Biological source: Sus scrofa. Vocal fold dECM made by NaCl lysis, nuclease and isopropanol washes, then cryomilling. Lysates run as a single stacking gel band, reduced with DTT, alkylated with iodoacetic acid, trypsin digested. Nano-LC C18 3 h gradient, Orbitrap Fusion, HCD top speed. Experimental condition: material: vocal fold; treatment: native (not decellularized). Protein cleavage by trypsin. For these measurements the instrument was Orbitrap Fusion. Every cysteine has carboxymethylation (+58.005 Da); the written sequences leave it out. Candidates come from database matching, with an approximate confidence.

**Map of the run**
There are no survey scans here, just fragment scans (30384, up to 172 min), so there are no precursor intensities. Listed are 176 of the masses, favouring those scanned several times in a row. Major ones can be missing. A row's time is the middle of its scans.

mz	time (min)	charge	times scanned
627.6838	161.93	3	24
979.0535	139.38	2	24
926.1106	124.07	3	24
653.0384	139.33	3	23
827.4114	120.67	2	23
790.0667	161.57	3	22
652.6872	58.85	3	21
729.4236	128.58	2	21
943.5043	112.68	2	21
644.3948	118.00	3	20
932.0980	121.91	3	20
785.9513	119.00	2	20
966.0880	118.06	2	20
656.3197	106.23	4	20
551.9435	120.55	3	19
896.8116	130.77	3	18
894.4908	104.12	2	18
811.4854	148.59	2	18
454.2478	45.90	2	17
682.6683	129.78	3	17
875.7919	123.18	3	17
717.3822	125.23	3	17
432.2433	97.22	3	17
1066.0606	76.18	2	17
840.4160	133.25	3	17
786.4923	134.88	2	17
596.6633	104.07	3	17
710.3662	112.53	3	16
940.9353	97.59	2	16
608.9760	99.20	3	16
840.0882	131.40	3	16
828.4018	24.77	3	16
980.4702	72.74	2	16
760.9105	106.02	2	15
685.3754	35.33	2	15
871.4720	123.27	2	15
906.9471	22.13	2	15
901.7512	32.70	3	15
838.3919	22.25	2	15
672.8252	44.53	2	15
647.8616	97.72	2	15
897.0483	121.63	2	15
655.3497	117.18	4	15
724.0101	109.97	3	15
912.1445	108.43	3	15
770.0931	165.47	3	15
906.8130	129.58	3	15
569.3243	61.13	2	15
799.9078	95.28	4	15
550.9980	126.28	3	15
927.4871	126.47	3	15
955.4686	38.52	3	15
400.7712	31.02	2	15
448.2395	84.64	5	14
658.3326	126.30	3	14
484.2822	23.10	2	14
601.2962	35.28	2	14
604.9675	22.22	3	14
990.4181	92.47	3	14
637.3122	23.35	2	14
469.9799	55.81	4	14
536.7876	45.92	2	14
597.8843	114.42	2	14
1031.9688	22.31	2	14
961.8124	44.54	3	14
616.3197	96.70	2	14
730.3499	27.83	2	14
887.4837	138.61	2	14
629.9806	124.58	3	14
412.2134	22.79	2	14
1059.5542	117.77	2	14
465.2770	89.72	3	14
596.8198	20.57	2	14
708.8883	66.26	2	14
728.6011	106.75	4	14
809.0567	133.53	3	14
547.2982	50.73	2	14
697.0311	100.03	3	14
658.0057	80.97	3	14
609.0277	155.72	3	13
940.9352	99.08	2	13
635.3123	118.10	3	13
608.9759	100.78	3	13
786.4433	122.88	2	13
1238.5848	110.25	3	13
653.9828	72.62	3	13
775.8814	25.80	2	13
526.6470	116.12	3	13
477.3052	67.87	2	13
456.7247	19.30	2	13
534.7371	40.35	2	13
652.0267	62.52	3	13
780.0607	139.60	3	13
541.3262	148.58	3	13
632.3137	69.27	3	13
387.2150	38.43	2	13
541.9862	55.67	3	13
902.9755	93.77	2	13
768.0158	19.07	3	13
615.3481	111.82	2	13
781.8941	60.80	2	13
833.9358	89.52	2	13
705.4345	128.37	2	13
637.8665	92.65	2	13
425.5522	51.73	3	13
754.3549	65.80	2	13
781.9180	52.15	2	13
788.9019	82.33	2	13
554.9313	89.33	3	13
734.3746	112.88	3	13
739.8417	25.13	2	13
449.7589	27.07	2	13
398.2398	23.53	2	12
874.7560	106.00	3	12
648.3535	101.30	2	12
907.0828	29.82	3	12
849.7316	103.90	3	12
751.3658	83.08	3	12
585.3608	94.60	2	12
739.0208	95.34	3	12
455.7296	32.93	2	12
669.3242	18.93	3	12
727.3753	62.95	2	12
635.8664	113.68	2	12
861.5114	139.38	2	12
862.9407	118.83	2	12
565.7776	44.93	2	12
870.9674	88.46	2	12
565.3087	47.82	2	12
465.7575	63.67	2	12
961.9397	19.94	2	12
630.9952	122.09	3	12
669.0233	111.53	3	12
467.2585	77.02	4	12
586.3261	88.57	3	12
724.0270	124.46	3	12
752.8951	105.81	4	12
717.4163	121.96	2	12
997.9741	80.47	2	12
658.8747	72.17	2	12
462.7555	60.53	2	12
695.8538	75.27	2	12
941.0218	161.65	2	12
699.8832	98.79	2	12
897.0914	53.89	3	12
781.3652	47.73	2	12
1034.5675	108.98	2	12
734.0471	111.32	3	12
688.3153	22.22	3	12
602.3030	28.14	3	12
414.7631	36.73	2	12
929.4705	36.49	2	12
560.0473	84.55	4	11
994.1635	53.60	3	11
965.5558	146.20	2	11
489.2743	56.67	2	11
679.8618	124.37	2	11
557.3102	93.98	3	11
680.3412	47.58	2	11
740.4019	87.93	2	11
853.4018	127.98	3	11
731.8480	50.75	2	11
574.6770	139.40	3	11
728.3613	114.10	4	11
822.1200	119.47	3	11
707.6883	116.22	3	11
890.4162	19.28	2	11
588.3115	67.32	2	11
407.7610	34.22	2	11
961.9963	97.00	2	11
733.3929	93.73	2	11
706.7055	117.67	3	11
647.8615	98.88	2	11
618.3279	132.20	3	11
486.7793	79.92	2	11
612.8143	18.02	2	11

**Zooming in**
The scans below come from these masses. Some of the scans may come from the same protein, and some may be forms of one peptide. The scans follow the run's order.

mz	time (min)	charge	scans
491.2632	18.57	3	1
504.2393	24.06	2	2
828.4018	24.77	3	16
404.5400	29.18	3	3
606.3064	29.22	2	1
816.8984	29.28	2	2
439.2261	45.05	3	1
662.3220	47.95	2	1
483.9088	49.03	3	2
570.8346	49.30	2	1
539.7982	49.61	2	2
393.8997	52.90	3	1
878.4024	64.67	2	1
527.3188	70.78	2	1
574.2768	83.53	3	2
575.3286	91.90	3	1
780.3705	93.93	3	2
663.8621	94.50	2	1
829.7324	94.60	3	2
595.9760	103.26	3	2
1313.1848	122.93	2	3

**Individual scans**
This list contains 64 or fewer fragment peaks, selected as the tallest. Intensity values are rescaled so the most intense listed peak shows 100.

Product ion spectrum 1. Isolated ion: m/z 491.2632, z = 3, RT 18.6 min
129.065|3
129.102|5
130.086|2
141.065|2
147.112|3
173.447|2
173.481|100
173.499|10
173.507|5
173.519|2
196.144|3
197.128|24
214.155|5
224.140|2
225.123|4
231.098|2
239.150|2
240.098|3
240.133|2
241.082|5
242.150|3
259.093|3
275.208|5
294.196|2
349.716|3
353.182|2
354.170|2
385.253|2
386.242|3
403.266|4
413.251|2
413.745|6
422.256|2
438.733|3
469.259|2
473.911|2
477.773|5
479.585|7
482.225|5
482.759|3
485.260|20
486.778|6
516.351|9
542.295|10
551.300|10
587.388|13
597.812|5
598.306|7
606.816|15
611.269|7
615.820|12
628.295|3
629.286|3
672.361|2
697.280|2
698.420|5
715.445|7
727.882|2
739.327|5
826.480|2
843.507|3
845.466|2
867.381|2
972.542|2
Peak assignments: y1-H2O+ at 129.102, y1-NH3+ at 130.086, y1+ at 147.112, a2+ at 214.155, b2-H2O+ at 224.140, b2-NH3+ at 225.123, internal EE-CO at 231.098, internal EE-H2O at 241.082, b2+ at 242.150, internal EE at 259.093, y2+ at 275.208, y5++ at 294.196, y6-NH3++ at 349.716, b3-H2O+ at 353.182, b3-NH3+ at 354.170, y3-H2O+ at 385.253, y3-NH3+ at 386.242, y3+ at 403.266, y7-NH3++ at 413.745, y7++ at 422.256, y8-H2O++ at 477.773, b4-H2O+ at 482.225, p-H2O+++ at 485.260, y8++ at 486.778, y4+ at 516.351, y9-H2O++ at 542.295, y9++ at 551.300, y5+ at 587.388, y10-H2O++ at 606.816, b5-H2O+ at 611.269, y10++ at 615.820, y11++ at 672.361, y6-NH3+ at 698.420, y6+ at 715.445, b6-H2O+ at 739.327, y7-NH3+ at 826.480, y7+ at 843.507, b7-H2O+ at 867.381, y8+ at 972.542
Proposed peptides:
* QLEEEQQALQKK: very high, 99%

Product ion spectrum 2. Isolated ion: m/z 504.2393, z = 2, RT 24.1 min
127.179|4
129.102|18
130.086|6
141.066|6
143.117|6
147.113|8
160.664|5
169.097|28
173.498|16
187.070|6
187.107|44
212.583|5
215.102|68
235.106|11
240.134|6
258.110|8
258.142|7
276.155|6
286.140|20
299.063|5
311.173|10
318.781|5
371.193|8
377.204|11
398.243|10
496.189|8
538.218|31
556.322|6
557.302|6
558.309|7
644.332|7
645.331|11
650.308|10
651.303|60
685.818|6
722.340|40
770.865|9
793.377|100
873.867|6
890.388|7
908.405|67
Peak assignments: y1-H2O+ at 129.102, y1-NH3+ at 130.086, y1+ at 147.113, internal DA at 187.070, a2+ at 187.107, b2+ at 215.102, internal DAA at 258.110, a3+ at 258.142, y2+ at 276.155, b3+ at 286.140, internal DAAL at 371.193, y3+ at 377.204, y4+ at 538.218, y5+ at 651.303, y6+ at 722.340, y7+ at 793.377, y8-H2O+ at 890.388, y8+ at 908.405
Proposed peptides:
* VDAALCTEK: very high, 99%

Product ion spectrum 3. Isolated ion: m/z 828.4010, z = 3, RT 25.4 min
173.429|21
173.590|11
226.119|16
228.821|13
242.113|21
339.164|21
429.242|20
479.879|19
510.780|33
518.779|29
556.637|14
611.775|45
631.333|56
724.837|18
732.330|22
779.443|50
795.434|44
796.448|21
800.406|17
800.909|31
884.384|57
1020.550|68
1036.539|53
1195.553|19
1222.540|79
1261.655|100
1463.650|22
Peak assignments: none made
Proposed peptides: unidentified

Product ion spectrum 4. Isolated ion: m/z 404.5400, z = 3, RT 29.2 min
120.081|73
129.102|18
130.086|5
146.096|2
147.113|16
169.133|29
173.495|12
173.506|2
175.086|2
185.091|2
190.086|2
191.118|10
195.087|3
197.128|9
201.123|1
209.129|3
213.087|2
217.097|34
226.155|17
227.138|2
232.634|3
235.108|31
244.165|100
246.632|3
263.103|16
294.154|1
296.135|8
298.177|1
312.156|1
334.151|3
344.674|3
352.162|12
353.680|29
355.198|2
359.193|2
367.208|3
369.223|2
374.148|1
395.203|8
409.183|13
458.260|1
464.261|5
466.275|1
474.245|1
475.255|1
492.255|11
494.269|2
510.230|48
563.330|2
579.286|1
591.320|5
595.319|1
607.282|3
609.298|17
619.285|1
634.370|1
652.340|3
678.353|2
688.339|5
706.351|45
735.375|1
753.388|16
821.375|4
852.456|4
Peak assignments: imm(F) at 120.081, y1-H2O+ at 129.102, y1-NH3+ at 130.086, y1+ at 147.113, internal PV-CO at 169.133, internal DP-CO at 185.091, internal GH at 195.087, internal PV at 197.128, internal VT at 201.123, internal DP at 213.087, y2-H2O+ at 226.155, y2-NH3+ at 227.138, a2+ at 235.108, y2+ at 244.165, b2+ at 263.103, internal GHV at 294.154, internal TGH at 296.135, internal PVT at 298.177, internal DPV at 312.156, internal HVD at 352.162, internal PVTG at 355.198, y3+ at 359.193, internal VTGH at 395.203, internal GHVD at 409.183, y4+ at 458.260, y9++ at 475.255, internal PVTGH at 492.255, internal PVTGHV at 591.320, y5+ at 595.319, y6+ at 652.340, y7-H2O+ at 735.375, y7+ at 753.388, y8+ at 852.456
Proposed peptides:
* FDPVTGHVDPK: very high, 99%

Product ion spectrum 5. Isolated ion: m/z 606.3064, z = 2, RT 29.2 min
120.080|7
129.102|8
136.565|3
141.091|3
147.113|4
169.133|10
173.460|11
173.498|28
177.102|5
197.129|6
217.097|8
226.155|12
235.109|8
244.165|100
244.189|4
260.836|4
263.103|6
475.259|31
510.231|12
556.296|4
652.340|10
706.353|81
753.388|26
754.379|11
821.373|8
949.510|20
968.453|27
Same neutral mass as scan 4, in a different charge state and at about the same time. Shared peaks include that scan's b2+, y1+, y2+, y6+, y7+ and y9++.
Peak assignments: imm(F) at 120.080, y1-H2O+ at 129.102, y1+ at 147.113, internal PV-CO at 169.133, internal PV at 197.129, y2-H2O+ at 226.155, a2+ at 235.109, y2+ at 244.165, b2+ at 263.103, y9++ at 475.259, y6+ at 652.340, y7+ at 753.388, y9+ at 949.510, b9+ at 968.453
Proposed peptides:
* FDPVTGHVDPK: very high, 99%

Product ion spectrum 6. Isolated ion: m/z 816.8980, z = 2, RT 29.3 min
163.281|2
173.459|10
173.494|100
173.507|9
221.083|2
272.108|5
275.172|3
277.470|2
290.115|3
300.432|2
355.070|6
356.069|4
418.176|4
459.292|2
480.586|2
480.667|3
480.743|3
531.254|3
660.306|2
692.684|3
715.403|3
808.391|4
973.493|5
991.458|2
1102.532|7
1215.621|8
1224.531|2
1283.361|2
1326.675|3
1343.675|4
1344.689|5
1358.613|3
Peak assignments: b2-H2O+ at 272.108, y2+ at 275.172, b2+ at 290.115, b3+ at 418.176, y4+ at 459.292, b4+ at 531.254, b5+ at 660.306, y6+ at 715.403, p-NH3++ at 808.391, y8+ at 973.493, y9+ at 1102.532, y10+ at 1215.621, y11-NH3+ at 1326.675, y11+ at 1343.675, y11+ isotope at 1344.689, b11+ at 1358.613
Proposed peptides:
* CKQLEEEQQALQK: very high, 99%

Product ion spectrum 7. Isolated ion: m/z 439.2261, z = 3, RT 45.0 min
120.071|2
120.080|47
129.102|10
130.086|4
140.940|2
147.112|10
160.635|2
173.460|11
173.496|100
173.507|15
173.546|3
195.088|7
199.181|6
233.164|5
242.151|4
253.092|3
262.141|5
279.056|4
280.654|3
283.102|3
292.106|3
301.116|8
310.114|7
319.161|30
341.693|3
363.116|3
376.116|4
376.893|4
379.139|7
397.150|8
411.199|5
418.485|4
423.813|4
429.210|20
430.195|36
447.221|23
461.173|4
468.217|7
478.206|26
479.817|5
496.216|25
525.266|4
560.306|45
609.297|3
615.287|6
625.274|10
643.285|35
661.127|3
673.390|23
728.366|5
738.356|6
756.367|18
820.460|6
Peak assignments: imm(F) at 120.080, y1-H2O+ at 129.102, y1-NH3+ at 130.086, y1+ at 147.112, b2+ at 195.088, internal IQ at 242.151, internal HD at 253.092, y2+ at 262.141, y5++ at 280.654, b3-H2O+ at 292.106, internal QGD at 301.116, b3+ at 310.114, y3+ at 319.161, b4-H2O+ at 379.139, b4+ at 397.150, y4-H2O+ at 429.210, y4-NH3+ at 430.195, y4+ at 447.221, b5-H2O+ at 478.206, b5+ at 496.216, y5+ at 560.306, a6+ at 615.287, b6-H2O+ at 625.274, b6+ at 643.285, y6+ at 673.390, b7-H2O+ at 738.356, b7+ at 756.367, y7+ at 820.460
Proposed peptides:
* GHDSVFLIQGDK: very high, 99%

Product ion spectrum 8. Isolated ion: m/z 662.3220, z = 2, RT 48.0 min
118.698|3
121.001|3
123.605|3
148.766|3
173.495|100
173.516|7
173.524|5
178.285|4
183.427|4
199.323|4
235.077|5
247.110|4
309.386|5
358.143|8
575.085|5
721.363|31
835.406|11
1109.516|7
Peak assignments: b3-H2O+ at 358.143, y6+ at 721.363, y7+ at 835.406, y9+ at 1109.516
Proposed peptides:
* ITCLNPSAYQR: high, 90%

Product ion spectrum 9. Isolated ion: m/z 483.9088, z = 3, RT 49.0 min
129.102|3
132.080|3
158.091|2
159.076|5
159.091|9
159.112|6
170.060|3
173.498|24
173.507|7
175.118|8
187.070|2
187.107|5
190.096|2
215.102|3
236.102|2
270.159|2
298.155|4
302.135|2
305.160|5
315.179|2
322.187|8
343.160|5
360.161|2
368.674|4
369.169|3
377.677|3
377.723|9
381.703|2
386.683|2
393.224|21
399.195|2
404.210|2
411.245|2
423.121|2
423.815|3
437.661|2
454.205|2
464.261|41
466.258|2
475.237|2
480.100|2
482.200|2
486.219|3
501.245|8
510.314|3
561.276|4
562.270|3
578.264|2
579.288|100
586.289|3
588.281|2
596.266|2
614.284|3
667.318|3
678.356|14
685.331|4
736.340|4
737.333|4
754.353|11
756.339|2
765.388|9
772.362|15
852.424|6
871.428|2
Peak assignments: b2++ at 158.091, internal DA-CO at 159.076, imm(W) at 159.091, internal SV-CO at 159.112, y1+ at 175.118, internal DA at 187.070, internal SV at 187.107, internal VD at 215.102, b2-NH3+ at 298.155, internal SVD at 302.135, y2-NH3+ at 305.160, b2+ at 315.179, y2+ at 322.187, internal APSS at 343.160, b7-H2O++ at 377.677, b7++ at 386.683, y3+ at 393.224, y4+ at 464.261, y9++ at 475.237, internal PSSVD at 486.219, b4+ at 501.245, y5-H2O+ at 561.276, y5+ at 579.288, b6-H2O+ at 667.318, y6+ at 678.356, b6+ at 685.331, b7-H2O+ at 754.353, y7+ at 765.388, b7+ at 772.362, y8+ at 852.424, b8+ at 871.428
Proposed peptides:
* WKDAPSSVDAAFR: very high, 99%

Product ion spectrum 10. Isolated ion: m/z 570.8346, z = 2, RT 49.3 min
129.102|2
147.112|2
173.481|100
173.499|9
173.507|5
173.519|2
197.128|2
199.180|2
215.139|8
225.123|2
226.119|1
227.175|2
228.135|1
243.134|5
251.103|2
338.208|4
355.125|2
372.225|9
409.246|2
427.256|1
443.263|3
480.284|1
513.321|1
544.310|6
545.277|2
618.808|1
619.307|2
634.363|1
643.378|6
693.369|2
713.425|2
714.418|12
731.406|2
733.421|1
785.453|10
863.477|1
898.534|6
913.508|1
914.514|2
Peak assignments: y1-H2O+ at 129.102, y1+ at 147.112, a2+ at 215.139, b2-H2O+ at 225.123, b2+ at 243.134, b3-H2O+ at 338.208, y3+ at 372.225, b4-H2O+ at 409.246, b4+ at 427.256, y4+ at 443.263, b5-H2O+ at 480.284, y5+ at 544.310, y6+ at 643.378, y7+ at 714.418, y8+ at 785.453, y9+ at 898.534
Proposed peptides:
* ELLAAVTAPQK: very high, 99%

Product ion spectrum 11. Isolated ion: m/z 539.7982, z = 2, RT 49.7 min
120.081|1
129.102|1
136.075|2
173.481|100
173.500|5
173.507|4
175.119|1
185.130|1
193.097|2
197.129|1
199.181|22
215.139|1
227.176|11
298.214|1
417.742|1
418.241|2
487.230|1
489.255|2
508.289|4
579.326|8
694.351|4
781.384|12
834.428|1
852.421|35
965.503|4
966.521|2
Peak assignments: imm(Y) at 136.075, y1+ at 175.119, internal LA at 185.130, a2+ at 199.181, b2+ at 227.176, b3+ at 298.214, y4+ at 508.289, y5+ at 579.326, y6+ at 694.351, y7+ at 781.384, y8+ at 852.421, y9+ at 965.503
Proposed peptides:
* LLASDAGLYR: very high, 99%

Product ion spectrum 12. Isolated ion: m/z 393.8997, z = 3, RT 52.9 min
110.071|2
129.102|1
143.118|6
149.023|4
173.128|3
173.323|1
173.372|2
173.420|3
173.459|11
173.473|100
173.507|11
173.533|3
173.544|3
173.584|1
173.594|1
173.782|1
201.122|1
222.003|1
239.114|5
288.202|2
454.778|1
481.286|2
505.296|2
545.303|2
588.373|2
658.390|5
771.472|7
Peak assignments: imm(H) at 110.071, a2+ at 143.118, y2+ at 288.202, y7++ at 454.778, y8++ at 505.296, y4+ at 545.303, y5+ at 658.390, y6+ at 771.472
Proposed peptides:
* AVTHLLQELR: high, 90%

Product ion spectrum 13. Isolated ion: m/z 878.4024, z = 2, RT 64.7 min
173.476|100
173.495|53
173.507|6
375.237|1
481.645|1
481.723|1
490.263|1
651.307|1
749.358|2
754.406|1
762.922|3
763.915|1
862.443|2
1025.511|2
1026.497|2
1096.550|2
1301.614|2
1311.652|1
Peak assignments: none made
Proposed peptides: no peptide assigned

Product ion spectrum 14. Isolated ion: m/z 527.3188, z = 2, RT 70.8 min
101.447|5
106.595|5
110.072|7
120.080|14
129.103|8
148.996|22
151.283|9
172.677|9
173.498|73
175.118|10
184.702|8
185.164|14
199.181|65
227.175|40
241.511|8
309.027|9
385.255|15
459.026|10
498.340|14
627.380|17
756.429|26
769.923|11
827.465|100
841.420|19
Peak assignments: y1+ at 175.118, a2+ at 199.181, b2+ at 227.175, y3+ at 385.255, y4+ at 498.340, y5+ at 627.380, y6+ at 756.429, y7+ at 827.465
Proposed peptides:
* LLAEELPLR: very high, 99%

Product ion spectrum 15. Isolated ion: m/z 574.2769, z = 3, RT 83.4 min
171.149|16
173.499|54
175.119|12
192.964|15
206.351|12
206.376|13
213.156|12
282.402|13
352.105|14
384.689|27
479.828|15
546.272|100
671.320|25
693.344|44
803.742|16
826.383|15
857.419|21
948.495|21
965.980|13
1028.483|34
Peak assignments: y1+ at 175.119, b7++ at 384.689, y4+ at 546.272, b6+ at 671.320, y5+ at 693.344, b9+ at 1028.483
Proposed peptides:
* AGHYIEPPYFPLCR: high, 90%

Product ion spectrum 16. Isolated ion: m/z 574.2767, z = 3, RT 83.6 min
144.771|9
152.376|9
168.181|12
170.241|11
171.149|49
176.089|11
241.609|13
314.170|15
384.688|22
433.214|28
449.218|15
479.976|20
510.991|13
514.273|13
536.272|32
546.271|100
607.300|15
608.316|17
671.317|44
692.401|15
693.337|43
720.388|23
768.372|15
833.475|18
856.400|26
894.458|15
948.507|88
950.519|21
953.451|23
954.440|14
Same precursor as scan 15 and at about the same time. The peaks in common include scan 15's b6+, b7++, y4+ and y5+.
Peak assignments: b7++ at 384.688, b8++ at 433.214, y3+ at 449.218, y4+ at 546.271, b6+ at 671.317, y5+ at 693.337, b7+ at 768.372, y6+ at 856.400, y7+ at 953.451
Proposed peptides:
* AGHYIEPPYFPLCR: high, 90%

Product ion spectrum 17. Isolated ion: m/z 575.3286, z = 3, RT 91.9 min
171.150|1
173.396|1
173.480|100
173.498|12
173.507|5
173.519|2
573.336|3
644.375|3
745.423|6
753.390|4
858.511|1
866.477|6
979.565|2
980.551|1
Peak assignments: y5+ at 573.336, y6+ at 644.375, y7+ at 745.423, b6+ at 753.390, y8+ at 858.511, b7+ at 866.477, b8+ at 979.565
Proposed peptides:
* RPQLEELITAAQNLK: high, 90%

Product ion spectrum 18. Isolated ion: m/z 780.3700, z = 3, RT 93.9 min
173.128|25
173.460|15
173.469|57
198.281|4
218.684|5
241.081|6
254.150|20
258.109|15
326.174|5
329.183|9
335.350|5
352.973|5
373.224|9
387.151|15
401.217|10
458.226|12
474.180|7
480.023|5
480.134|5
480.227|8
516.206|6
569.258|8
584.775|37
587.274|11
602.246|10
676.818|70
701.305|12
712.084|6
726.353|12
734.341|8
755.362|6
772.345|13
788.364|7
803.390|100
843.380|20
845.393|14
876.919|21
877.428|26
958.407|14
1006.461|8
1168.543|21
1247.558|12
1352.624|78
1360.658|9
Peak assignments: a2+ at 173.128, internal PGV at 254.150, internal QE at 258.109, internal PLD at 326.174, b3+ at 329.183, internal QEE at 387.151, internal FPGV at 401.217, b4+ at 458.226, b5-H2O+ at 569.258, y10++ at 584.775, b5+ at 587.274, y12++ at 676.818, y5+ at 701.305, y13++ at 726.353, b6+ at 734.341, y6+ at 772.345, y15++ at 803.390, y7+ at 843.380, y16++ at 876.919, y16++ isotope at 877.428, y8+ at 958.407, y10+ at 1168.543, y12+ at 1352.624
Proposed peptides:
* SLQEEFPGVPSPLDAAVECHR: very high, 99%

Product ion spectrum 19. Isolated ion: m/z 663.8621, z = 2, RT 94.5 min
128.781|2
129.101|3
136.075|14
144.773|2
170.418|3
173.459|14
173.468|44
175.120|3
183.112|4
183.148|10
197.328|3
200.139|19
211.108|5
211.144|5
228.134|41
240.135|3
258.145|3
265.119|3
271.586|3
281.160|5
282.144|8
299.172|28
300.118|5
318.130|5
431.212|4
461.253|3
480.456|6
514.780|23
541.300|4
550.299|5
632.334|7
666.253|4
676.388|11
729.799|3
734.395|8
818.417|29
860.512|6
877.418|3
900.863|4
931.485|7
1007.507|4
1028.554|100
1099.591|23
Peak assignments: y1+ at 175.120, internal PI-CO at 183.148, a2+ at 200.139, b2-NH3+ at 211.108, internal PI at 211.144, b2+ at 228.134, b3-H2O+ at 281.160, b3-NH3+ at 282.144, b3+ at 299.172, y8++ at 514.780, y9++ at 550.299, y5+ at 632.334, y6+ at 818.417, y8+ at 1028.554, y9+ at 1099.591
Proposed peptides:
* NLAPIWEQLSR: very high, 99%

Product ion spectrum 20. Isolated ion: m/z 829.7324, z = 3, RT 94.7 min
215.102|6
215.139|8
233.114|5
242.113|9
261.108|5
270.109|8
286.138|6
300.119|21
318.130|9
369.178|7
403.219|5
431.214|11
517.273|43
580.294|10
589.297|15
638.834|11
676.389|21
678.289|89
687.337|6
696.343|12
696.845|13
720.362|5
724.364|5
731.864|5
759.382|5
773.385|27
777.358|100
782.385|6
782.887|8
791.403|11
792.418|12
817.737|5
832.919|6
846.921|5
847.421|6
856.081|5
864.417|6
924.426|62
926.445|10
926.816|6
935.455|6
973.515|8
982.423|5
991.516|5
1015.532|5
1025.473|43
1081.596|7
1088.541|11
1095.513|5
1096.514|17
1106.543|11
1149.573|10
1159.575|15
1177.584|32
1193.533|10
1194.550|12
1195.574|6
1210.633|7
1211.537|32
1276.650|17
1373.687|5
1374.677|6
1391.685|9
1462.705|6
Peak assignments: internal VD at 215.102, a2+ at 215.139, internal GSP at 242.113, internal DAV at 286.138, b4-H2O+ at 369.178, y5+ at 517.273, b12-H2O++ at 580.294, b12++ at 589.297, b13++ at 638.834, y6+ at 678.289, b14-H2O++ at 687.337, b14++ at 696.343, b14++ isotope at 696.845, b15++ at 731.864, b8-H2O+ at 773.385, y7+ at 777.358, b16++ at 782.385, b16++ isotope at 782.887, b8+ at 791.403, b17-H2O++ at 846.921, b17-H2O++ isotope at 847.421, y8+ at 924.426, b10-H2O+ at 973.515, b10+ at 991.516, y9+ at 1025.473, b11-H2O+ at 1088.541, y10+ at 1096.514, b11+ at 1106.543, b12-H2O+ at 1159.575, b12+ at 1177.584, y11-H2O+ at 1193.533, y11+ at 1211.537, b13+ at 1276.650, b14-H2O+ at 1373.687, b14+ at 1391.685, b15+ at 1462.705
Proposed peptides:
* ELGSPHGISLDAVDATFVCPGTSR: high, 90%

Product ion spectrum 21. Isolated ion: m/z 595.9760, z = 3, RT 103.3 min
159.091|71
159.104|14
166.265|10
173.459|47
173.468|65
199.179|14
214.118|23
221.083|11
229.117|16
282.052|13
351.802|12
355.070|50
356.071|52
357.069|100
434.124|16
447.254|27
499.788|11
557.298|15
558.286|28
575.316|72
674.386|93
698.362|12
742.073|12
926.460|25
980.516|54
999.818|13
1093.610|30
Peak assignments: imm(W) at 159.091, b2+ at 229.117, y4+ at 447.254, y5-H2O+ at 557.298, y5-NH3+ at 558.286, y5+ at 575.316, y6+ at 674.386, b6+ at 698.362, b8+ at 926.460
Proposed peptides:
* LDLQEVNNWVQAQTK: high, 90%

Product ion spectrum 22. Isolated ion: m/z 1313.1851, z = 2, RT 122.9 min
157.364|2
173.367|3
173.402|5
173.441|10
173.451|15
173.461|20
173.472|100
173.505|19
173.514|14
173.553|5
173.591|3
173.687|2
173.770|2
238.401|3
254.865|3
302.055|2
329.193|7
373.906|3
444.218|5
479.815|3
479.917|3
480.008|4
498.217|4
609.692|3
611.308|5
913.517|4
Peak assignments: none made
Proposed peptides: no reliable match

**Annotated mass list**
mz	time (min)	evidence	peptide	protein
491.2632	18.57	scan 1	QLEEEQQALQKK	TPM2
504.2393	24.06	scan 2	VDAALCTEK	HPX
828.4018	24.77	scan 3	unassigned	-
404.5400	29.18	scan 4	FDPVTGHVDPK	HPX
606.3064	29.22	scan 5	FDPVTGHVDPK	HPX
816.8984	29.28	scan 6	CKQLEEEQQALQK	TPM2
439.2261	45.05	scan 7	GHDSVFLIQGDK	a variant or close relative of HPX
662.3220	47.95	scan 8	ITCLNPSAYQR	VCAN
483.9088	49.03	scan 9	WKDAPSSVDAAFR	HPX (or a close relative)
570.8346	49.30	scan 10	ELLAAVTAPQK	Serpin family F member 1 (A0A8D1K1R0)
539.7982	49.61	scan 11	LLASDAGLYR	VCAN
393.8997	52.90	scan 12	AVTHLLQELR	DMD
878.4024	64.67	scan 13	unassigned	-
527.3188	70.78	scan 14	LLAEELPLR	DMD
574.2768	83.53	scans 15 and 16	AGHYIEPPYFPLCR	ACOT2 thioesterase (A0A8D0Z4Y6)
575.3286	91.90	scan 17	RPQLEELITAAQNLK	DMD
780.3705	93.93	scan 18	SLQEEFPGVPSPLDAAVECHR	HPX
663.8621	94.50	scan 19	NLAPIWEQLSR	Thioredoxin domain-containing protein 5 (A0A8D1RMH6)
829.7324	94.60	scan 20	ELGSPHGISLDAVDATFVCPGTSR	HPX
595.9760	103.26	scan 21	LDLQEVNNWVQAQTK	Serpin family F member 1 (A0A8D1K1R0)
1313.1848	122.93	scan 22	unassigned	-

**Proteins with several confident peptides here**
- Scans 1 and 6: 2 peptides of Tropomyosin 2 (TPM2, A0A8D0X948). These scans cover residues 111-124 of its 359 residues.
- Scans 2, 4, 5, 7, 9, 18 and 20: 6 peptides of Hemopexin (HPX, P50828) or of its close relatives.
- Scans 8 and 11: 2 peptides of Versican core protein (VCAN, F1REZ2). These scans cover residues 195-204 and 3410-3420 of its 3456 residues.
- Scans 10 and 21: 2 peptides of Serpin family F member 1 (A0A8D1K1R0). These scans cover residues 154-164 and 205-219 of its 445 residues.
- Scans 12, 14 and 17: 3 peptides of Dystrophin (DMD, Q5GN48). These scans cover residues 2251-2259, 2401-2410 and 2513-2527 of its 3674 residues.